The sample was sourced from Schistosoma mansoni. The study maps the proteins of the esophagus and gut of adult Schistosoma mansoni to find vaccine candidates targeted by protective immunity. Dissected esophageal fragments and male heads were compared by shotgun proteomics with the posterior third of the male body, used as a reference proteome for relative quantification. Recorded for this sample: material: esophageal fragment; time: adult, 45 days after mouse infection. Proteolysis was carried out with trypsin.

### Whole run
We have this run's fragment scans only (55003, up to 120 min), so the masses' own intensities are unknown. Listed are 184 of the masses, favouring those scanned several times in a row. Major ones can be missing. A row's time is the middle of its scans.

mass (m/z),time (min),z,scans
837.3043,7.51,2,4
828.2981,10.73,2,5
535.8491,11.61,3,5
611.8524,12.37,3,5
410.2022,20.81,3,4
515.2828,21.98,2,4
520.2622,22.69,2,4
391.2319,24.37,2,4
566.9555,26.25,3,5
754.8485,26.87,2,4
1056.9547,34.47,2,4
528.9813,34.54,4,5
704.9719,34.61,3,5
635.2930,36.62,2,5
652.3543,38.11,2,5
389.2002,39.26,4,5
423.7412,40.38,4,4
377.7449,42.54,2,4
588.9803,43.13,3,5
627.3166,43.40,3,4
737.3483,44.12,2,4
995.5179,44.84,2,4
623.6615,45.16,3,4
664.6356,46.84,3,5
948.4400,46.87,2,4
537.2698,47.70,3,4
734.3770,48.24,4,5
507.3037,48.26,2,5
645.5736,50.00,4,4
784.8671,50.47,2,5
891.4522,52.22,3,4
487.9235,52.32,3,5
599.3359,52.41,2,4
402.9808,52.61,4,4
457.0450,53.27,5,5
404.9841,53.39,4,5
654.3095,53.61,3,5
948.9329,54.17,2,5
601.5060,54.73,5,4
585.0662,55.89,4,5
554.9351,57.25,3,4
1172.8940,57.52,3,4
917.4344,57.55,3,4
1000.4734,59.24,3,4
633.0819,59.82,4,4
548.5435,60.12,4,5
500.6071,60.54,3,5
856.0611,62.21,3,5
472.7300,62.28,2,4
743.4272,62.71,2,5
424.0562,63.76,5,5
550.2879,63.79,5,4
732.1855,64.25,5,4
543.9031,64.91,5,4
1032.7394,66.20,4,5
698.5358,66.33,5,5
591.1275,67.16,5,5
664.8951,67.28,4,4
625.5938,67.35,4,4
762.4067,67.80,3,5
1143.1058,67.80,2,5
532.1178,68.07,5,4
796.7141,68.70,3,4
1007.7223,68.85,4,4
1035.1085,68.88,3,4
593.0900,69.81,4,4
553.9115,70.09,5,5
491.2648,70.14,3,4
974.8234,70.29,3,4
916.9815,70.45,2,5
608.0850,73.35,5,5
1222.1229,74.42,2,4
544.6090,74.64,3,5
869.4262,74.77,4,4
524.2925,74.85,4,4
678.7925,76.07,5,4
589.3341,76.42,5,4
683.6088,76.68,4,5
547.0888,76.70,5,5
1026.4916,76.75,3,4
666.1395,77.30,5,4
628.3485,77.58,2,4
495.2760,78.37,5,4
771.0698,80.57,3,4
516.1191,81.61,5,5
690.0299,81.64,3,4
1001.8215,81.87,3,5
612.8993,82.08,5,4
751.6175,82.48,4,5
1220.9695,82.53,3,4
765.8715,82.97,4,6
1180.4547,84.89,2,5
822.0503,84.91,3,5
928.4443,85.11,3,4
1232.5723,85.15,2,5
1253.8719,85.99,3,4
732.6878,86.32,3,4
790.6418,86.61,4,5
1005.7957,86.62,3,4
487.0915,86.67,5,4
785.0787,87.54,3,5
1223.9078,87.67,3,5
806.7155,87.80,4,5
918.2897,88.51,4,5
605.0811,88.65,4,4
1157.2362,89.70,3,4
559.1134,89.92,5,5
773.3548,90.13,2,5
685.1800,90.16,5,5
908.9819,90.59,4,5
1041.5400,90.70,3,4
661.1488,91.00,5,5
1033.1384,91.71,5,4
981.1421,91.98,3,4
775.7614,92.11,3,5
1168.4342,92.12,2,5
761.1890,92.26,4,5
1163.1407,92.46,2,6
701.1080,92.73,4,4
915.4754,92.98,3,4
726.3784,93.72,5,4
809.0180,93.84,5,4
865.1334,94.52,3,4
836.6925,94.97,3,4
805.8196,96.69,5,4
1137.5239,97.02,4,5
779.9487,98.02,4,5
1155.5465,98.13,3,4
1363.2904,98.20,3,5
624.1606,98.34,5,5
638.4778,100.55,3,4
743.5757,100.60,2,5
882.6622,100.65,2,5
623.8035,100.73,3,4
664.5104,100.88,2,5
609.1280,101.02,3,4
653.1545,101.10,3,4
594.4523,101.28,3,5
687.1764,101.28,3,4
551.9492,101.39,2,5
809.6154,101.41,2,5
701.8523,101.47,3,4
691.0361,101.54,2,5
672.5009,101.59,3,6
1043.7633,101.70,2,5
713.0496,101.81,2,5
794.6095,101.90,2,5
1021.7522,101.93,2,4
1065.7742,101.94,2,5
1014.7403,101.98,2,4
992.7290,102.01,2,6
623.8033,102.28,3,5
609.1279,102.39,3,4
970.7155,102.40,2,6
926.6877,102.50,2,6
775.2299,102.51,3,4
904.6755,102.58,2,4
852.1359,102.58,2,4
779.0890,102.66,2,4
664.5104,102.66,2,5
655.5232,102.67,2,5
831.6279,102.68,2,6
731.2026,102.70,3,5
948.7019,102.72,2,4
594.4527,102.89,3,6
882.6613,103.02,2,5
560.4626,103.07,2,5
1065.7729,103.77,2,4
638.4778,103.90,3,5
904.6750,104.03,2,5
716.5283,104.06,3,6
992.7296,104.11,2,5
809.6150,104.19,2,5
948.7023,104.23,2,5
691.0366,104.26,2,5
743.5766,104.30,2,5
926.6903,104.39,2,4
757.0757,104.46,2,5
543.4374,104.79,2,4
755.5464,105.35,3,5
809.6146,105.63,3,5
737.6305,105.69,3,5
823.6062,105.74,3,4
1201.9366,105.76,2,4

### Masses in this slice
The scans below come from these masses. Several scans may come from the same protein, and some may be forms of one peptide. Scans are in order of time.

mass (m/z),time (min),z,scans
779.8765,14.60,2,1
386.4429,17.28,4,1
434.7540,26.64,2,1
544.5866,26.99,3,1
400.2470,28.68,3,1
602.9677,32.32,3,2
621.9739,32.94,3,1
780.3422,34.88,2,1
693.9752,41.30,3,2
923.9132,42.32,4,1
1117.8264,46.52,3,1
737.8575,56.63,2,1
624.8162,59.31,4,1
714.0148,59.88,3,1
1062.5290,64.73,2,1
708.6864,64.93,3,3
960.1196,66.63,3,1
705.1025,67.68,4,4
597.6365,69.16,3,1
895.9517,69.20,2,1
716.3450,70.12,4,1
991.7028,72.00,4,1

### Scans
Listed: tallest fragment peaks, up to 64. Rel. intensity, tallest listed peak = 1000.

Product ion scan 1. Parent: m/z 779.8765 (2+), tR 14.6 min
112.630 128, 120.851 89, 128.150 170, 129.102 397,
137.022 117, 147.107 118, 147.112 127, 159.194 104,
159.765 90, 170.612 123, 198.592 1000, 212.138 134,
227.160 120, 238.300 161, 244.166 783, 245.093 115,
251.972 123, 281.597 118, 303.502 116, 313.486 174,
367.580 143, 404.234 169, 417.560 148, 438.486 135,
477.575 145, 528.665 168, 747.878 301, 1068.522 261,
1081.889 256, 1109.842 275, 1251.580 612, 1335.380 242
Rank 1: KM(ox)SQPQRPAC(cam)DPK (probable, 90%)
From: Filamin (A0A3Q0KB95)
Interpreted peaks:
147.112	y1
244.166	y2
1068.522	y9
129.102	y1-H2O
212.138	b2-CH4SO
747.878	parent-CH4SO(2+)

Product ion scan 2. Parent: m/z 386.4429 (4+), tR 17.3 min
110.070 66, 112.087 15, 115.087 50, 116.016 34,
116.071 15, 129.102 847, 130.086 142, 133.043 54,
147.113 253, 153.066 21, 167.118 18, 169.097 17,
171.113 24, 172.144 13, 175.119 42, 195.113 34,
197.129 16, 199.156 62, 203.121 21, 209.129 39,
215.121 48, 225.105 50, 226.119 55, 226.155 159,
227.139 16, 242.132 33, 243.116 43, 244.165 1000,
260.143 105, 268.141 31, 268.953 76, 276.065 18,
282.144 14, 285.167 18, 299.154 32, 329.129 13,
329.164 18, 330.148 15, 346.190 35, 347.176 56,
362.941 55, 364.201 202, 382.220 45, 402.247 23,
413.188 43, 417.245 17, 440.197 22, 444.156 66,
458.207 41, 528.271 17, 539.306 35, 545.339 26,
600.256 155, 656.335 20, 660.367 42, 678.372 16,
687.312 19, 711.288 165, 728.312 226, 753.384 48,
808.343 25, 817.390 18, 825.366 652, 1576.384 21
Rank 1: KMSQPQRPAC(cam)DPK (probable, 90%)
From: Filamin (A0A3Q0KB95)
Interpreted peaks:
147.113	y1
244.165	y2
687.312	y6
260.143	b2
347.176	b3
129.102	y1-H2O
130.086	y1-NH3
226.155	y2-H2O
227.139	y2-NH3
242.132	b2-H2O
243.116	b2-NH3
329.164	b3-H2O
330.148	b3-NH3
458.207	b4-NH3
329.129	int. PAC(cam)
382.220	int. PQR
444.156	int. PAC(cam)D
112.087	R-NH3 immonium
133.043	C(cam) immonium

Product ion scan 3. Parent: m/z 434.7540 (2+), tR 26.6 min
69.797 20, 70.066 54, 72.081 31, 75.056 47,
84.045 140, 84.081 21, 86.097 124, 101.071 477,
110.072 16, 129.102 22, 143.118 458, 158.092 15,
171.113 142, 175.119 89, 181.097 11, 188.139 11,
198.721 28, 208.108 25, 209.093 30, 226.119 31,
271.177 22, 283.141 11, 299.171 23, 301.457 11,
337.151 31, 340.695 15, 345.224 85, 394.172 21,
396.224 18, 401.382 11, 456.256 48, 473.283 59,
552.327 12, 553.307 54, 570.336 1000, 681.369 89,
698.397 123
Rank 1: GIQPQGIR (secure, 99%)
From: Filamin (A0A3Q0KB95)
Interpreted peaks:
175.119	y1
345.224	y3
473.283	y4
570.336	y5
698.397	y6
171.113	b2
299.171	b3
396.224	b4
158.092	y1-NH3
456.256	y4-NH3
553.307	y5-NH3
681.369	y6-NH3
143.118	a2
271.177	a3
226.119	int. QP
283.141	int. PQG
70.066	P immonium
84.045	Q-NH3 immonium
86.097	L/I immonium
101.071	Q immonium

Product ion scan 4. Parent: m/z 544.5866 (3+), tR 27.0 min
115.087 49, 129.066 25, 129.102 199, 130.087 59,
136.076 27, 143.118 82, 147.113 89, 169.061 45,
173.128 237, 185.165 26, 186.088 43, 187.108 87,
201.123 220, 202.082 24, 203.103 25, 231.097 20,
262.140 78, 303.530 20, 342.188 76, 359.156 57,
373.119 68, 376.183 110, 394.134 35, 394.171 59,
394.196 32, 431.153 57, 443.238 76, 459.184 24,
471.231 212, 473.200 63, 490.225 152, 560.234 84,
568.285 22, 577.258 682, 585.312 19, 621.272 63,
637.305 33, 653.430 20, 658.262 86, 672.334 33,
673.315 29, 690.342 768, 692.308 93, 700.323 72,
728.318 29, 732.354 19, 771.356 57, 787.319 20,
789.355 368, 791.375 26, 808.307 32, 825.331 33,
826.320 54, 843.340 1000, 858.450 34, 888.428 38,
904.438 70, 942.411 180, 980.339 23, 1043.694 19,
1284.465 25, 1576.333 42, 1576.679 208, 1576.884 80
Rank 1: GQREPC(cam)DVLSNNDK (secure, 99%)
From: Filamin (A0A3Q0KB95)
Interpreted peaks:
147.113	y1
262.140	y2
376.183	y3
490.225	y4
577.258	y5
690.342	y6
904.438	y8
186.088	b2
342.188	b3
471.231	b4
568.285	b5
728.318	b6
843.340	b7
942.411	b8
129.102	y1-H2O
130.087	y1-NH3
359.156	y3-NH3
473.200	y4-NH3
560.234	y5-NH3
672.334	y6-H2O
673.315	y6-NH3
169.061	b2-NH3
825.331	b7-H2O
826.320	b7-NH3
443.238	a4
700.323	a6
173.128	int. LS-CO
201.123	int. LS
202.082	int. SN
373.119	int. PC(cam)D
431.153	int. SNND

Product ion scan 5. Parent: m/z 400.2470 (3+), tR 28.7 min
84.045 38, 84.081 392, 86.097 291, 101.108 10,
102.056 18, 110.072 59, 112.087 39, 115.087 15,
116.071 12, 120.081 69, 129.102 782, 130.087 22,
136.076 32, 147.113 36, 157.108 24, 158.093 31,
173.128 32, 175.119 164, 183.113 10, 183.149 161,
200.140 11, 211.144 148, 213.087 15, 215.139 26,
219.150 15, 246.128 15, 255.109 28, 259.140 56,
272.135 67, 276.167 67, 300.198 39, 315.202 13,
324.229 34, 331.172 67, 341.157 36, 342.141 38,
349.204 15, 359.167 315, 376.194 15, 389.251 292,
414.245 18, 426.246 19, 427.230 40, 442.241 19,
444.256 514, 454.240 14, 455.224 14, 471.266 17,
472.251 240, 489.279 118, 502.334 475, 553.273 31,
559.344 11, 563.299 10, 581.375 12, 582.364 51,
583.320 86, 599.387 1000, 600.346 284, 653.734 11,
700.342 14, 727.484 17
Rank 1: RDSIKPLITR (secure, 99%)
From: Filamin (A0A3Q0KB95)
Interpreted peaks:
175.119	y1
276.167	y2
389.251	y3
502.334	y4
599.387	y5
300.198	y5(2+)
727.484	y6
272.135	b2
359.167	b3
472.251	b4
600.346	b5
349.204	b6(2+)
157.108	y1-H2O
158.093	y1-NH3
259.140	y2-NH3
581.375	y5-H2O
582.364	y5-NH3
255.109	b2-NH3
341.157	b3-H2O
342.141	b3-NH3
454.240	b4-H2O
455.224	b4-NH3
583.320	b5-NH3
331.172	a3
444.256	a4
183.149	int. PL-CO
211.144	int. PL
215.139	int. IT
324.229	int. PLI
84.081	K-NH3 immonium
86.097	L/I immonium
101.108	K immonium
112.087	R-NH3 immonium

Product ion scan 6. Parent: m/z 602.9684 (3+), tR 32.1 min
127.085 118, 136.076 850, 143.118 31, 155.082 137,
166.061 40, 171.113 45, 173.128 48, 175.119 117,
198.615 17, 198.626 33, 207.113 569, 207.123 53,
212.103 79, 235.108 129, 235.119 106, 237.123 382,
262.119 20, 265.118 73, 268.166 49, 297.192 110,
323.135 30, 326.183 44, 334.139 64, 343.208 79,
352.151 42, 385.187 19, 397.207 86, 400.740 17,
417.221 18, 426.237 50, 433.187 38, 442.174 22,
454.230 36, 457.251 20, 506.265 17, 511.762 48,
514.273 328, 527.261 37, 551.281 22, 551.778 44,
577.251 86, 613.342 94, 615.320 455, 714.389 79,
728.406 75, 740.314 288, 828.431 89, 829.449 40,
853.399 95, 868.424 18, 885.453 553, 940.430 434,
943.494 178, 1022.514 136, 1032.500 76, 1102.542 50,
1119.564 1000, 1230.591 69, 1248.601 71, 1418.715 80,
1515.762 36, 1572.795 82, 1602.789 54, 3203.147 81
Rank 1: AYGPGLEPHGNTVGNPAR (secure, 99%)
From: Filamin (A0A3Q0KB95)
Interpreted peaks:
175.119	y1
343.208	y3
457.251	y4
514.273	y5
613.342	y6
714.389	y7
828.431	y8
885.453	y9
1022.514	y10
511.762	y10(2+)
1119.564	y11
1248.601	y12
1418.715	y14
1515.762	y15
1572.795	y16
868.424	y17(2+)
235.108	b2
326.183	y3-NH3
1102.542	y11-NH3
551.281	y11-H2O(2+)
551.778	y11-NH3(2+)
1230.591	y12-H2O
207.113	a2
127.085	int. GP-CO
143.118	int. GL-CO
155.082	int. GP
171.113	int. GL
207.123	int. PH-CO
212.103	int. NP
235.119	int. PH
268.166	int. PGL
397.207	int. PGLE
136.076	Y immonium
Probable co-eluting peptide: FNGGTLPTGANR (2+, m/z 602.81): b2 262.119, y4 417.221, y6 615.320, y7 728.406, y8 829.449, y10 943.494

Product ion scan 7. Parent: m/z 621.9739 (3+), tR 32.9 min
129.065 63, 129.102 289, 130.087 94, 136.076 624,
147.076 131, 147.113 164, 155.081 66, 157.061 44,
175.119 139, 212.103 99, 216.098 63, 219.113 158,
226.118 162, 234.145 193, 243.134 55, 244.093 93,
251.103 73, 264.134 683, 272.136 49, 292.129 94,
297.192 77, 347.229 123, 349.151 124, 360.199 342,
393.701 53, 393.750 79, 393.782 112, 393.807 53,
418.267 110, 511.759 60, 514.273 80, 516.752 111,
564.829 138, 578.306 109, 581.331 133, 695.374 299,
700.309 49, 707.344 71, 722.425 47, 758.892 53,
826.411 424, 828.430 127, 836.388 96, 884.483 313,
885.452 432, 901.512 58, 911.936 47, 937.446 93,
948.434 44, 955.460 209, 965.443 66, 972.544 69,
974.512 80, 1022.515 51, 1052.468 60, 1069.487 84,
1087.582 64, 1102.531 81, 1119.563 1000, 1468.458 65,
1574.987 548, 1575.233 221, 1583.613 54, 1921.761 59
Relative to scan 6, the neutral mass is about 57.02 Da heavier. The peaks in common include scan 6's y1, y5, y8, y9, y10, y10(2+) and y11. Moved by the same mass: that scan's b2 to 292.129.
Rank 1: (cam)-AYGPGLEPHGNTVGNPAR (probable, 85%)
From: Filamin (A0A3Q0KB95)
Interpreted peaks:
175.119	y1
514.273	y5
828.430	y8
885.452	y9
1022.515	y10
511.759	y10(2+)
1119.563	y11
129.065	b1
292.129	b2
349.151	b3
1102.531	y11-NH3
264.134	a2
212.103	int. GPG
136.076	Y immonium

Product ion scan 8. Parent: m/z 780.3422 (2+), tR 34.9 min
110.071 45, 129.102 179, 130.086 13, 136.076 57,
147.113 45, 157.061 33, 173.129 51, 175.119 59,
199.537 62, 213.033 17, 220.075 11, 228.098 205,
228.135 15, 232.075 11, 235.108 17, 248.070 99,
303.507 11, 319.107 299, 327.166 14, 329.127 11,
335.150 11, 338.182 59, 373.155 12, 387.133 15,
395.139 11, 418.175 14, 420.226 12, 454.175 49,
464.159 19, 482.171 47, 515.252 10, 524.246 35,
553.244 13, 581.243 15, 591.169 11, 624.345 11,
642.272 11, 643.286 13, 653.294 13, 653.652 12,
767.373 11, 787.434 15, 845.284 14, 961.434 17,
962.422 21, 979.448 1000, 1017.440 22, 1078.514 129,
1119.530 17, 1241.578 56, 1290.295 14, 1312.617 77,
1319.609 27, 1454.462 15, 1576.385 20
Rank 1: SC(cam)AYVPTQEGEYR (secure, 99%)
From: Filamin (A0A3Q0KB95)
Interpreted peaks:
175.119	y1
338.182	y2
524.246	y4
653.294	y5
979.448	y8
1078.514	y9
1241.578	y10
1312.617	y11
248.070	b2
319.107	b3
482.171	b4
581.243	b5
961.434	y8-H2O
962.422	y8-NH3
464.159	b4-H2O
220.075	a2
454.175	a4
553.244	a5
232.075	int. C(cam)A
235.108	int. AY
327.166	int. PTQ
395.139	int. C(cam)AY
642.272	int. PTQEGE
136.076	Y immonium

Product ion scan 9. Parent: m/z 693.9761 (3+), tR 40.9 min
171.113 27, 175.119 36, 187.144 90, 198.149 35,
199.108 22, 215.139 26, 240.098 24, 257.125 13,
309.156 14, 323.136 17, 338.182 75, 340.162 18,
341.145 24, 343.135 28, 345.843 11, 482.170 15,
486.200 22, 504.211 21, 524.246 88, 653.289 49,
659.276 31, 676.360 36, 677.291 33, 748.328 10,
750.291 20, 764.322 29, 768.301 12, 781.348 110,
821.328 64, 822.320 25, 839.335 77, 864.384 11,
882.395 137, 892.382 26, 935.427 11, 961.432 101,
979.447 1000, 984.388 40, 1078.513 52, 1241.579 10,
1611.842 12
Compared with scan 8, this peptide measures about 520.24 Da heavier. The peaks in common include scan 8's y1, y2, y4, y5, y8, y9 and y10. Moved by the same mass: scan 8's b2 to 768.301 (b6 here), b3 to 839.335 (b7 here).
Rank 1: QQTYSC(cam)AYVPTQEGEYR (secure, 99%)
From: Filamin (A0A3Q0KB95)
Interpreted peaks:
175.119	y1
338.182	y2
524.246	y4
653.289	y5
781.348	y6
882.395	y7
979.447	y8
1078.513	y9
1241.579	y10
257.125	b2
768.301	b6
839.335	b7
764.322	y6-NH3
864.384	y7-H2O
961.432	y8-H2O
240.098	b2-NH3
340.162	b3-H2O
341.145	b3-NH3
504.211	b4-NH3
750.291	b6-H2O
821.328	b7-H2O
984.388	b8-H2O
171.113	int. PT-CO
199.108	int. PT
482.170	int. YSC(cam)A

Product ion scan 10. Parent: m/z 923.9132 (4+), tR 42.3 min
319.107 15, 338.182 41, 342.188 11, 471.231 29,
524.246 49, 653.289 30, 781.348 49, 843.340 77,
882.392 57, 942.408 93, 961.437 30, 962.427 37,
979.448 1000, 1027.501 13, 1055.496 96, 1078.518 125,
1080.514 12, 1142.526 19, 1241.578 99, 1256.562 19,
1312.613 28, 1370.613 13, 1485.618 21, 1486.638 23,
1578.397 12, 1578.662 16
Compared with scan 9, this peptide measures about 1612.72 Da heavier. Recurring here: scan 9's y2, y4, y5, y6, y7, y8, y9 and y10.
Rank 1: GQREPC(cam)DVLSNNDKQQTYSC(cam)AYVPTQEGEYR (secure, 99%)
From: Filamin (A0A3Q0KB95)
Interpreted peaks:
338.182	y2
524.246	y4
653.289	y5
781.348	y6
882.392	y7
979.448	y8
1078.518	y9
1241.578	y10
1312.613	y11
342.188	b3
471.231	b4
843.340	b7
942.408	b8
1055.496	b9
1142.526	b10
1256.562	b11
1370.613	b12
961.437	y8-H2O
962.427	y8-NH3
1027.501	a9
319.107	int. SC(cam)A

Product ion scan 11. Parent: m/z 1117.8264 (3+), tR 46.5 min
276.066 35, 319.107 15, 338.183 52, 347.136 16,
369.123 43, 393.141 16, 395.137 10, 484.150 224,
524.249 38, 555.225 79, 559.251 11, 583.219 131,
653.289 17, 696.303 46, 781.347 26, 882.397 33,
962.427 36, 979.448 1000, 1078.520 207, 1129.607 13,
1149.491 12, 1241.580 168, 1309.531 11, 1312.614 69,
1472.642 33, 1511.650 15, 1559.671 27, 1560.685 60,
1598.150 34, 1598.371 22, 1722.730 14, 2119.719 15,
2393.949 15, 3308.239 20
Compared with scan 10, this peptide measures about 341.17 Da lighter. The peaks in common include scan 10's y4, y5, y6, y7, y8, y9, y10 and y11.
Rank 1: EPC(cam)DVLSNNDKQQTYSC(cam)AYVPTQEGEYR (probable, 90%)
From: Filamin (A0A3Q0KB95)
Interpreted peaks:
338.183	y2
524.249	y4
653.289	y5
781.347	y6
882.397	y7
979.448	y8
1078.520	y9
1241.580	y10
1312.614	y11
1472.642	y12
1559.671	y13
1722.730	y14
962.427	y8-NH3
369.123	b3-H2O
484.150	b4-H2O
583.219	b5-H2O
696.303	b6-H2O
1511.650	b13-NH3
276.066	int. C(cam)D
319.107	int. SC(cam)A
395.137	int. C(cam)AY

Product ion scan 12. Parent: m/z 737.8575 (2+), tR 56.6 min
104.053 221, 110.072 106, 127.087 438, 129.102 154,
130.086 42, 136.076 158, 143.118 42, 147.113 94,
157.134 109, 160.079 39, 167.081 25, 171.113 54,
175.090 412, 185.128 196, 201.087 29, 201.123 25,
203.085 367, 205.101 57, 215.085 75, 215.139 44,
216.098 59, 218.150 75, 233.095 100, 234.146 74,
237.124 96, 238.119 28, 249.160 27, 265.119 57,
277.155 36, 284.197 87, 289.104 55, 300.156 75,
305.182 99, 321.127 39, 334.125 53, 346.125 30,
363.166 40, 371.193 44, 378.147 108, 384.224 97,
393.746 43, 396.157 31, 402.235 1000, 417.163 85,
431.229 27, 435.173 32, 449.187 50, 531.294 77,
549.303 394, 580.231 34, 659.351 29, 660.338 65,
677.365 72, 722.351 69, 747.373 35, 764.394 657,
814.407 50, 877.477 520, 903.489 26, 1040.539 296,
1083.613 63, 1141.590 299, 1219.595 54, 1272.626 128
Rank 1: AMMTYLSQFPSAK (secure, 99%)
From: Filamin (A0A3Q0KB95)
Interpreted peaks:
147.113	y1
218.150	y2
305.182	y3
402.235	y4
549.303	y5
677.365	y6
764.394	y7
877.477	y8
1040.539	y9
1141.590	y10
1272.626	y11
203.085	b2
334.125	b3
435.173	b4
129.102	y1-H2O
130.086	y1-NH3
201.123	y2-NH3
384.224	y4-H2O
531.294	y5-H2O
659.351	y6-H2O
660.338	y6-NH3
747.373	y7-NH3
417.163	b4-H2O
580.231	b5-H2O
175.090	a2
205.101	int. MT-CO
215.085	int. MT-H2O
216.098	int. SQ
233.095	int. MT
237.124	int. TY-CO
249.160	int. YL-CO
265.119	int. TY
277.155	int. YL
363.166	int. SQF
378.147	int. MTY-H2O
396.157	int. MTY
104.053	M immonium
136.076	Y immonium

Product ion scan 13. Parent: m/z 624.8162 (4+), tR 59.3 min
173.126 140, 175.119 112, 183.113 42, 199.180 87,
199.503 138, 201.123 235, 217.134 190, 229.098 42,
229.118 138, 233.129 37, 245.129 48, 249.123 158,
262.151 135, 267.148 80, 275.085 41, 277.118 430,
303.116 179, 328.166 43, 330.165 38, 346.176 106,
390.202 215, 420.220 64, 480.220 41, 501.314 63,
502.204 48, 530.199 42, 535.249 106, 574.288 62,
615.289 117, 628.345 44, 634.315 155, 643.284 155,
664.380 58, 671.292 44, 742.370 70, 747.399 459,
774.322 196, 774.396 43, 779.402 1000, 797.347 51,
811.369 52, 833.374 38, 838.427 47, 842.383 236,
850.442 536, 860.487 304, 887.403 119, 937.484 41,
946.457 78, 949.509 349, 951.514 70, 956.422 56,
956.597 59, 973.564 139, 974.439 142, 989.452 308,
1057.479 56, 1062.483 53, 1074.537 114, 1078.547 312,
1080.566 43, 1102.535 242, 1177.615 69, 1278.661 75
Rank 1: YGGDHIMLSPFTVEVAPYKESR (probable, 90%)
From: Filamin (A0A3Q0KB95)
Interpreted peaks:
175.119	y1
262.151	y2
779.402	y6
390.202	y6(2+)
850.442	y7
949.509	y8
1078.547	y9
1177.615	y10
1278.661	y11
530.199	b5
643.284	b6
774.322	b7
887.403	b8
974.439	b9
956.422	b9-H2O
502.204	a5
615.289	a6
328.166	int. PFT-H2O
330.165	int. TVE
346.176	int. PFT
574.288	int. PFTVE

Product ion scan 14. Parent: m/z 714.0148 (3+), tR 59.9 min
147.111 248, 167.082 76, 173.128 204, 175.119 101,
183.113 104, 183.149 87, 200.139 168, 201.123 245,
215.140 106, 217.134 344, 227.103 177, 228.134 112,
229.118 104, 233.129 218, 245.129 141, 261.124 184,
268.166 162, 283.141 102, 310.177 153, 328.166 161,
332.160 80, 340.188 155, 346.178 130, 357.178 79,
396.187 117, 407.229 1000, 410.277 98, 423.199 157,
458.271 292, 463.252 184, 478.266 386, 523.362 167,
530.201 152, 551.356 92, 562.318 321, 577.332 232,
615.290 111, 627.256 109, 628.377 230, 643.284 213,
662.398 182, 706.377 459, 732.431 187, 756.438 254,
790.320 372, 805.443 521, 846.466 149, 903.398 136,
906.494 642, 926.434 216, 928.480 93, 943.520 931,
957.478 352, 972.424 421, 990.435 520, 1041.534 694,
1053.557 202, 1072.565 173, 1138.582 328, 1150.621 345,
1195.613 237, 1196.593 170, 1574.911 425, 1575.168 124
Rank 1: YGGDHIM(ox)LSPFTVEVAPYK (probable, 90%)
From: Filamin (A0A3Q0KB95)
Interpreted peaks:
147.111	y1
310.177	y2
407.229	y3
478.266	y4
577.332	y5
706.377	y6
805.443	y7
906.494	y8
1053.557	y9
1150.621	y10
530.201	b5
643.284	b6
790.320	b7
903.398	b8
990.435	b9
926.434	b9-CH4SO
972.424	b9-H2O
615.290	a6
268.166	int. VAP
328.166	int. PFT-H2O
332.160	int. SPF
346.178	int. PFT
423.199	int. GDHI
Probable co-eluting peptide: SDISPELVNIEPNAVVSASAK (3+, m/z 714.04): y5 463.252, y6 562.318, y8 732.431, y9 846.466, y10 943.520, y11 1072.565

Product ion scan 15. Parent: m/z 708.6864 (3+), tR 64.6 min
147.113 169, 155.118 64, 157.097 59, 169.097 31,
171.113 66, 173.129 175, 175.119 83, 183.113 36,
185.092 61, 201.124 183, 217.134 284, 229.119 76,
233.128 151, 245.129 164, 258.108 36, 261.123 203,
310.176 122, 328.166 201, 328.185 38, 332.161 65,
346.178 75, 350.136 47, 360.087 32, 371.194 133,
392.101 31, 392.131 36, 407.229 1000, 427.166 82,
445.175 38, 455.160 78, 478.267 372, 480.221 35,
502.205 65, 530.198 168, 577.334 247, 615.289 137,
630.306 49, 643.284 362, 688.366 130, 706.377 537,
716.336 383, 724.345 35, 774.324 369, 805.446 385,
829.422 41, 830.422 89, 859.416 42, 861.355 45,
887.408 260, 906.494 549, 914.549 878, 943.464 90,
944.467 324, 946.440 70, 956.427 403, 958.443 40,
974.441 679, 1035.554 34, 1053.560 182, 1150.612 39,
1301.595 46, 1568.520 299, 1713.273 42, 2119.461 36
Relative to scan 14, the neutral mass is about 15.99 Da lighter. The peaks in common include that scan's y3, y4, y5, y6, y7, y8, y9 and y10. Moved by the same mass: that scan's b7 to 774.324, b8 to 887.408, b9 to 974.441.
Rank 1: YGGDHIMLSPFTVEVAPYK (secure, 99%)
From: Filamin (A0A3Q0KB95)
Interpreted peaks:
147.113	y1
310.176	y2
407.229	y3
478.267	y4
577.334	y5
706.377	y6
805.446	y7
906.494	y8
1053.560	y9
1150.612	y10
530.198	b5
643.284	b6
774.324	b7
887.408	b8
974.441	b9
859.416	b16(2+)
688.366	y6-H2O
1035.554	y9-H2O
956.427	b9-H2O
1301.595	b12-H2O
502.205	a5
615.289	a6
946.440	a9
157.097	int. SP-CO
169.097	int. AP
171.113	int. VA
173.129	int. LS-CO
183.113	int. LS-H2O
185.092	int. SP
201.124	int. LS
217.134	int. PF-CO
229.119	int. VE
233.128	int. PY-CO
245.129	int. PF
261.123	int. PY
328.166	int. PFT-H2O
328.185	int. VEV
332.161	int. MLS
346.178	int. PFT

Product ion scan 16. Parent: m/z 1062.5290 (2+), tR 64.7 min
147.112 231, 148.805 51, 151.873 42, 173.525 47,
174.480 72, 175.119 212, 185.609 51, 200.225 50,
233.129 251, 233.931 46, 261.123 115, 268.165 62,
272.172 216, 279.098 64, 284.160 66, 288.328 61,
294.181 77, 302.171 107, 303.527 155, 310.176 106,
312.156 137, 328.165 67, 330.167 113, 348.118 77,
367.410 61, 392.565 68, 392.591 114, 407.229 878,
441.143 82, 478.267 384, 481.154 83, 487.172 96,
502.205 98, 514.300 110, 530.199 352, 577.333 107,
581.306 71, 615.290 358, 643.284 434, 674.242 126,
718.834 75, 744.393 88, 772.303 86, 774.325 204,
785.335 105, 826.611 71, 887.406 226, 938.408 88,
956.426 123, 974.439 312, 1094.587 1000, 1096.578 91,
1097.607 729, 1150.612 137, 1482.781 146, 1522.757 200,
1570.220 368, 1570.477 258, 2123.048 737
Same neutral mass as scan 15, in a different charge state and at about the same time. The peaks in common include that scan's b8, b9, y1, y2, y3, y4, y5 and y10.
Rank 1: YGGDHIMLSPFTVEVAPYK (secure, 99%)
From: Filamin (A0A3Q0KB95)
Interpreted peaks:
147.112	y1
310.176	y2
407.229	y3
478.267	y4
577.333	y5
1150.612	y10
530.199	b5
643.284	b6
774.325	b7
887.406	b8
974.439	b9
956.426	b9-H2O
502.205	a5
615.290	a6
268.165	int. VAP
312.156	int. TVE-H2O
330.167	int. TVE

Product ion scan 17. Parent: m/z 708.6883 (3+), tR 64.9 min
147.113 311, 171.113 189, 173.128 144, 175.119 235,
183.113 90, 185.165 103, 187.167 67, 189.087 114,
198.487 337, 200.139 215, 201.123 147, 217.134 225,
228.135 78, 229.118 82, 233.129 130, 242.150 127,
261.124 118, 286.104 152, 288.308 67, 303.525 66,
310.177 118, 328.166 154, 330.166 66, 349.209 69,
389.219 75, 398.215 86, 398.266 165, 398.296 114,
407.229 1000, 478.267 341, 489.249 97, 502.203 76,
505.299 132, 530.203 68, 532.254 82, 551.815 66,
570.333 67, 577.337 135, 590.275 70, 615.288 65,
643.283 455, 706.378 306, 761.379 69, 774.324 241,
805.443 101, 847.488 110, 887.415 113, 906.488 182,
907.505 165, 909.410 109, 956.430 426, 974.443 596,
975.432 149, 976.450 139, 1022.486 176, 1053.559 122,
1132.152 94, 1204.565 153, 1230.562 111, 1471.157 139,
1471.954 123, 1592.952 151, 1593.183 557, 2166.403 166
The same neutral mass as scan 16, in a different charge state and at about the same time. The peaks in common include scan 16's b7, b8, b9, y1, y2, y3, y4 and y5.
Rank 1: YGGDHIMLSPFTVEVAPYK (secure, 99%)
From: Filamin (A0A3Q0KB95)
Interpreted peaks:
147.113	y1
310.177	y2
407.229	y3
478.267	y4
577.337	y5
706.378	y6
805.443	y7
906.488	y8
1053.559	y9
530.203	b5
643.283	b6
774.324	b7
887.415	b8
974.443	b9
389.219	y3-H2O
956.430	b9-H2O
502.203	a5
615.288	a6
171.113	int. VA
173.128	int. LS-CO
183.113	int. LS-H2O
201.123	int. LS
229.118	int. VE
233.129	int. PY-CO
261.124	int. PY
330.166	int. TVE

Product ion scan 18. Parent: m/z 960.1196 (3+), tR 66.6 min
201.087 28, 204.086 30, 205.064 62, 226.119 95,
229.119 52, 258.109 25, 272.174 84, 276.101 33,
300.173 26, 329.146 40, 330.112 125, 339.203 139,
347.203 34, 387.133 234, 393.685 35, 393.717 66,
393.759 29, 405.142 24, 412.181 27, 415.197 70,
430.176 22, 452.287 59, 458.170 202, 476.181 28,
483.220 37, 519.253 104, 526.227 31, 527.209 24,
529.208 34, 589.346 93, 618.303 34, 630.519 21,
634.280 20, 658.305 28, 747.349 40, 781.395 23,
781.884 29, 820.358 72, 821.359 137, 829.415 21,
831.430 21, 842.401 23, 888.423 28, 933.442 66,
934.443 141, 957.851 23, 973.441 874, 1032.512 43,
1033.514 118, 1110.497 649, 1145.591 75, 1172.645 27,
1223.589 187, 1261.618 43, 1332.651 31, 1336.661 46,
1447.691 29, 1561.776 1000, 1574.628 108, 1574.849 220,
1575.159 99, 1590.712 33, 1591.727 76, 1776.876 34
Rank 1: EAM(ox)GAAEQWLDVPQLIHPEEMTNPR (probable, 90%)
From: Filamin (A0A3Q0KB95)
Interpreted peaks:
272.174	y2
618.303	y5
747.349	y6
973.441	y8
1110.497	y9
1223.589	y10
1336.661	y11
1561.776	y13
781.395	y13(2+)
201.087	b2
405.142	b4
476.181	b5
1447.691	y12-NH3
330.112	b3-H2O
387.133	b4-H2O
412.181	b5-CH4SO
458.170	b5-H2O
483.220	b6-CH4SO
529.208	b6-H2O
205.064	int. M(ox)G
226.119	int. PQ
258.109	int. EQ
276.101	int. AM(ox)G
300.173	int. WL
329.146	int. AEQ
339.203	int. PQL
415.197	int. WLD
452.287	int. PQLI
589.346	int. PQLIH
Probable co-eluting peptide: IDVGSDADLVIWDGDATR (2+, m/z 959.46): b2 229.119, y3 347.203, y5 519.253, y6 634.280, b7 658.305, y7 820.358, y8 933.442, y9 1032.512, y10 1145.591

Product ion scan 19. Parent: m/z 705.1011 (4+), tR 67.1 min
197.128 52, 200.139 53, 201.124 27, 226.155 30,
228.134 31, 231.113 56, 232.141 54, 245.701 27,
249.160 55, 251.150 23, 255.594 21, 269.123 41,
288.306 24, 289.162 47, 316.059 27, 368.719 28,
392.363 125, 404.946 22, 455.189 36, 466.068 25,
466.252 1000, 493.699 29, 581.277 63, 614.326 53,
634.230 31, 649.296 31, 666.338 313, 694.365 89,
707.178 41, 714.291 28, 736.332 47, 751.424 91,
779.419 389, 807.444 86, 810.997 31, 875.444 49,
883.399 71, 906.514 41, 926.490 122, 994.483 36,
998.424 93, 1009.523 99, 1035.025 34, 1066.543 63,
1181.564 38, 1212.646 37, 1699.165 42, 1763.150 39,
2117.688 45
Rank 1: RTFFNIFTAAAGPGNADC(cam)VILDPHGR (probable, 90%)
From: Filamin (A0A3Q0KB95)
Interpreted peaks:
232.141	y2
466.252	y4
581.277	y5
694.365	y6
807.444	y7
906.514	y8
1066.543	y9
1181.564	y10
666.338	b5
779.419	b6
926.490	b7
1009.523	b8-H2O
751.424	a6
200.139	int. NI-CO
228.134	int. NI
269.123	int. PGN
455.189	int. PGNAD

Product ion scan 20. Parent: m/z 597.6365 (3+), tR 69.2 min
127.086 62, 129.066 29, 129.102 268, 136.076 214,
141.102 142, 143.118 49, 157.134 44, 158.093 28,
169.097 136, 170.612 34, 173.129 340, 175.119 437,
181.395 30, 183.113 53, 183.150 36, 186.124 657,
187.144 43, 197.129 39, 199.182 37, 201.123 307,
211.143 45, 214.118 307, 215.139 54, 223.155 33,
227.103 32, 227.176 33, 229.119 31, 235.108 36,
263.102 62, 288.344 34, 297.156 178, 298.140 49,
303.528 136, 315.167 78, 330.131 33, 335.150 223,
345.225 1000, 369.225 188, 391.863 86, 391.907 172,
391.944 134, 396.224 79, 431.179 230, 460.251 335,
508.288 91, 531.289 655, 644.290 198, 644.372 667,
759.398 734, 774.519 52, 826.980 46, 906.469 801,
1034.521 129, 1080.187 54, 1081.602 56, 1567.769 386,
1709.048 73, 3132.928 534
Rank 1: NVTVDDLQFDLADGLR (secure, 99%)
From: Filamin (A0A3Q0KB95)
Interpreted peaks:
175.119	y1
345.225	y3
460.251	y4
531.289	y5
644.372	y6
759.398	y7
906.469	y8
1034.521	y9
214.118	b2
315.167	b3
644.290	b6
158.093	y1-NH3
297.156	b3-H2O
298.140	b3-NH3
396.224	b4-H2O
186.124	a2
173.129	int. VT-CO
183.113	int. VT-H2O
201.123	int. VT
229.119	int. DL
235.108	int. FD-CO
263.102	int. FD
330.131	int. VDD
431.179	int. TVDD

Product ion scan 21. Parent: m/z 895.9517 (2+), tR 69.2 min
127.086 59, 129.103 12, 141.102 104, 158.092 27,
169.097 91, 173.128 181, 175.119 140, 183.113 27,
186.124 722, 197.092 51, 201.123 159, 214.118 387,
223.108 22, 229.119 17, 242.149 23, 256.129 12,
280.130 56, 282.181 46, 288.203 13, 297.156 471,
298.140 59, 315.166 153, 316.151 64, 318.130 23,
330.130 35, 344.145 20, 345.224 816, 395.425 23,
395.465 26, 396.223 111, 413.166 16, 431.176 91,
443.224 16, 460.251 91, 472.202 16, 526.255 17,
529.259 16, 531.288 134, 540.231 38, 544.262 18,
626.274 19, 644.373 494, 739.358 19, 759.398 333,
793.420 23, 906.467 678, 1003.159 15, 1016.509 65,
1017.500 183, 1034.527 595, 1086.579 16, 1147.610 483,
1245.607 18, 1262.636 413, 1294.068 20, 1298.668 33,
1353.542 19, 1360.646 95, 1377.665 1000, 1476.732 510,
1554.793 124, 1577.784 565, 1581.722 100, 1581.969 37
The same neutral mass as scan 20, at another charge and at about the same time. Recurring here: that scan's y1, y3, y4, y5, y6, y7, y8 and y9.
Rank 1: NVTVDDLQFDLADGLR (secure, 99%)
From: Filamin (A0A3Q0KB95)
Interpreted peaks:
175.119	y1
288.203	y2
345.224	y3
460.251	y4
531.288	y5
644.373	y6
759.398	y7
906.467	y8
1034.527	y9
1147.610	y10
1262.636	y11
1377.665	y12
1476.732	y13
1577.784	y14
214.118	b2
315.166	b3
529.259	b5
158.092	y1-NH3
443.224	y4-NH3
1016.509	y9-H2O
1017.500	y9-NH3
1245.607	y11-NH3
1360.646	y12-NH3
197.092	b2-NH3
297.156	b3-H2O
298.140	b3-NH3
396.223	b4-H2O
626.274	b6-H2O
739.358	b7-H2O
186.124	a2
173.128	int. VT-CO
183.113	int. VT-H2O
201.123	int. VT
229.119	int. DL
242.149	int. LQ
316.151	int. TVD
330.130	int. VDD
344.145	int. DDL
431.176	int. TVDD
472.202	int. DDLQ

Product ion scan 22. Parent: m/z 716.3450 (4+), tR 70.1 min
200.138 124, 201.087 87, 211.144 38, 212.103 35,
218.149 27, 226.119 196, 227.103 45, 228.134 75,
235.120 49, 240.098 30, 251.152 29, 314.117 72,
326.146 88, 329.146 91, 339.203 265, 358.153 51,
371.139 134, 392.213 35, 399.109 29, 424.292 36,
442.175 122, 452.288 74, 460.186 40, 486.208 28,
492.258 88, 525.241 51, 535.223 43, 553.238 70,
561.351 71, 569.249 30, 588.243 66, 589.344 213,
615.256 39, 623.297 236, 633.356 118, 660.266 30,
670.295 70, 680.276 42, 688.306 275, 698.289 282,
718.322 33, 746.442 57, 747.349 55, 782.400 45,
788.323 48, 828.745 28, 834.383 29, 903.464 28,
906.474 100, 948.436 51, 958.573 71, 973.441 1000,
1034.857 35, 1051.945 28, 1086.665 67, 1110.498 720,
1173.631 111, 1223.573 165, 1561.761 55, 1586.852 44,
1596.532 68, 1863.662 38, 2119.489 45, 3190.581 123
Against scan 18, this peptide measures about 15.99 Da lighter. The peaks in common include that scan's b2, y6, y8, y9 and y10. Shifted by that mass: scan 18's b5 to 460.186.
Rank 1: EAMGAAEQWLDVPQLIHPEEMTNPR (probable, 90%)
From: Filamin (A0A3Q0KB95)
Interpreted peaks:
747.349	y6
973.441	y8
1110.498	y9
1223.573	y10
201.087	b2
460.186	b5
660.266	b7
788.323	b8
314.117	b3-H2O
371.139	b4-H2O
442.175	b5-H2O
329.146	int. AEQ
339.203	int. PQL
452.288	int. PQLI
589.344	int. PQLIH
Probable co-eluting peptide: HGPSLMPGGNPEAWPHIKPIFQAIAAK (4+, m/z 716.88): y2 218.149, b5 492.258, b6 623.297, b10 948.436, y9 958.573, y10 1086.665

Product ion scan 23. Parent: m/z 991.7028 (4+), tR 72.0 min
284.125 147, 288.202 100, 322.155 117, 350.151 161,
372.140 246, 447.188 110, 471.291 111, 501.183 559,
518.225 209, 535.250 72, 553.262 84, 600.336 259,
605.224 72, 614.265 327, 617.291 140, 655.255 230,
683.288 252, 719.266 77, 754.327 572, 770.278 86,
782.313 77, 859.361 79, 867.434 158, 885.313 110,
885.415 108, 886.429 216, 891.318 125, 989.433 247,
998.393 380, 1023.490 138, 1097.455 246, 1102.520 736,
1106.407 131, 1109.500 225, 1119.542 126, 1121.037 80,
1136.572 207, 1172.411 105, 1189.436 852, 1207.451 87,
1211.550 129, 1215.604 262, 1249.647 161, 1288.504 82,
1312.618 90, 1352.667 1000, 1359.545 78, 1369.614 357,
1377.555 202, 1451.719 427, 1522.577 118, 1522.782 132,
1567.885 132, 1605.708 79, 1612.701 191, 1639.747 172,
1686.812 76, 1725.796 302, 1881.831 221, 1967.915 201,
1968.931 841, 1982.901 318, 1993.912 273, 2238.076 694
Rank 1: IDC(cam)TDNGDGSATVAYWPTAPGEYAVHILC(cam)NDENIPK (probable, 90%)
From: Filamin (A0A3Q0KB95)
Interpreted peaks:
471.291	y4
600.336	y5
989.433	y8
1102.520	y9
1215.604	y10
1352.667	y11
1451.719	y12
1522.782	y13
1968.931	y17
2238.076	y20
1119.542	y20(2+)
605.224	b5
719.266	b6
891.318	b8
1106.407	b11
1207.451	b12
1377.555	b14
1189.436	b12-H2O
1288.504	b13-H2O
1359.545	b14-H2O
284.125	int. PGE
322.155	int. YW-CO
350.151	int. YW
447.188	int. PGEY
518.225	int. PGEYA
553.262	int. PTAPGE
617.291	int. PGEYAV

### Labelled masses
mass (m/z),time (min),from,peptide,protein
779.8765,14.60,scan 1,KM(ox)SQPQRPAC(cam)DPK,Filamin (A0A3Q0KB95)
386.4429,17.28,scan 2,KMSQPQRPAC(cam)DPK,Filamin (A0A3Q0KB95)
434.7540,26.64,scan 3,GIQPQGIR,Filamin (A0A3Q0KB95)
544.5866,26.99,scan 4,GQREPC(cam)DVLSNNDK,Filamin (A0A3Q0KB95)
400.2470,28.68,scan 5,RDSIKPLITR,Filamin (A0A3Q0KB95)
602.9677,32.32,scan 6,AYGPGLEPHGNTVGNPAR,Filamin (A0A3Q0KB95)
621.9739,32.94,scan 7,(cam)-AYGPGLEPHGNTVGNPAR,Filamin (A0A3Q0KB95)
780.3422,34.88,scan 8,SC(cam)AYVPTQEGEYR,Filamin (A0A3Q0KB95)
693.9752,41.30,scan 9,QQTYSC(cam)AYVPTQEGEYR,Filamin (A0A3Q0KB95)
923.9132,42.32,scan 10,GQREPC(cam)DVLSNNDKQQTYSC(cam)AYVPTQEGEYR,Filamin (A0A3Q0KB95)
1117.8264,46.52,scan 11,EPC(cam)DVLSNNDKQQTYSC(cam)AYVPTQEGEYR,Filamin (A0A3Q0KB95)
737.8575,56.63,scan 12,AMMTYLSQFPSAK,Filamin (A0A3Q0KB95)
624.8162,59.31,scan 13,YGGDHIMLSPFTVEVAPYKESR,Filamin (A0A3Q0KB95)
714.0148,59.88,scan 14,YGGDHIM(ox)LSPFTVEVAPYK,Filamin (A0A3Q0KB95)
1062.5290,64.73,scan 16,YGGDHIMLSPFTVEVAPYK,Filamin (A0A3Q0KB95)
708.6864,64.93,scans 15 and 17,YGGDHIMLSPFTVEVAPYK,Filamin (A0A3Q0KB95)
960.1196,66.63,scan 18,EAM(ox)GAAEQWLDVPQLIHPEEMTNPR,Filamin (A0A3Q0KB95)
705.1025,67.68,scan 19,RTFFNIFTAAAGPGNADC(cam)VILDPHGR,Filamin (A0A3Q0KB95)
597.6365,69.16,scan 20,NVTVDDLQFDLADGLR,Filamin (A0A3Q0KB95)
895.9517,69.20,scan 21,NVTVDDLQFDLADGLR,Filamin (A0A3Q0KB95)
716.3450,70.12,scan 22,EAMGAAEQWLDVPQLIHPEEMTNPR,Filamin (A0A3Q0KB95)
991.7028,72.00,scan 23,IDC(cam)TDNGDGSATVAYWPTAPGEYAVHILC(cam)NDENIPK,Filamin (A0A3Q0KB95)

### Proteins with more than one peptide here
- Scans 1, 2, 3, 4, 5, 6, 7, 8, 9, 10, 11, 12, 13, 14, 15, 16, 17, 18, 19, 20, 21, 22 and 23: 16 peptides of Filamin (A0A3Q0KB95). These scans cover residues 51-66, 217-241, 246-258, 276-293, 315-345, 391-426, 493-505, 513-520, 581-602 and 644-679 of its 2483 residues.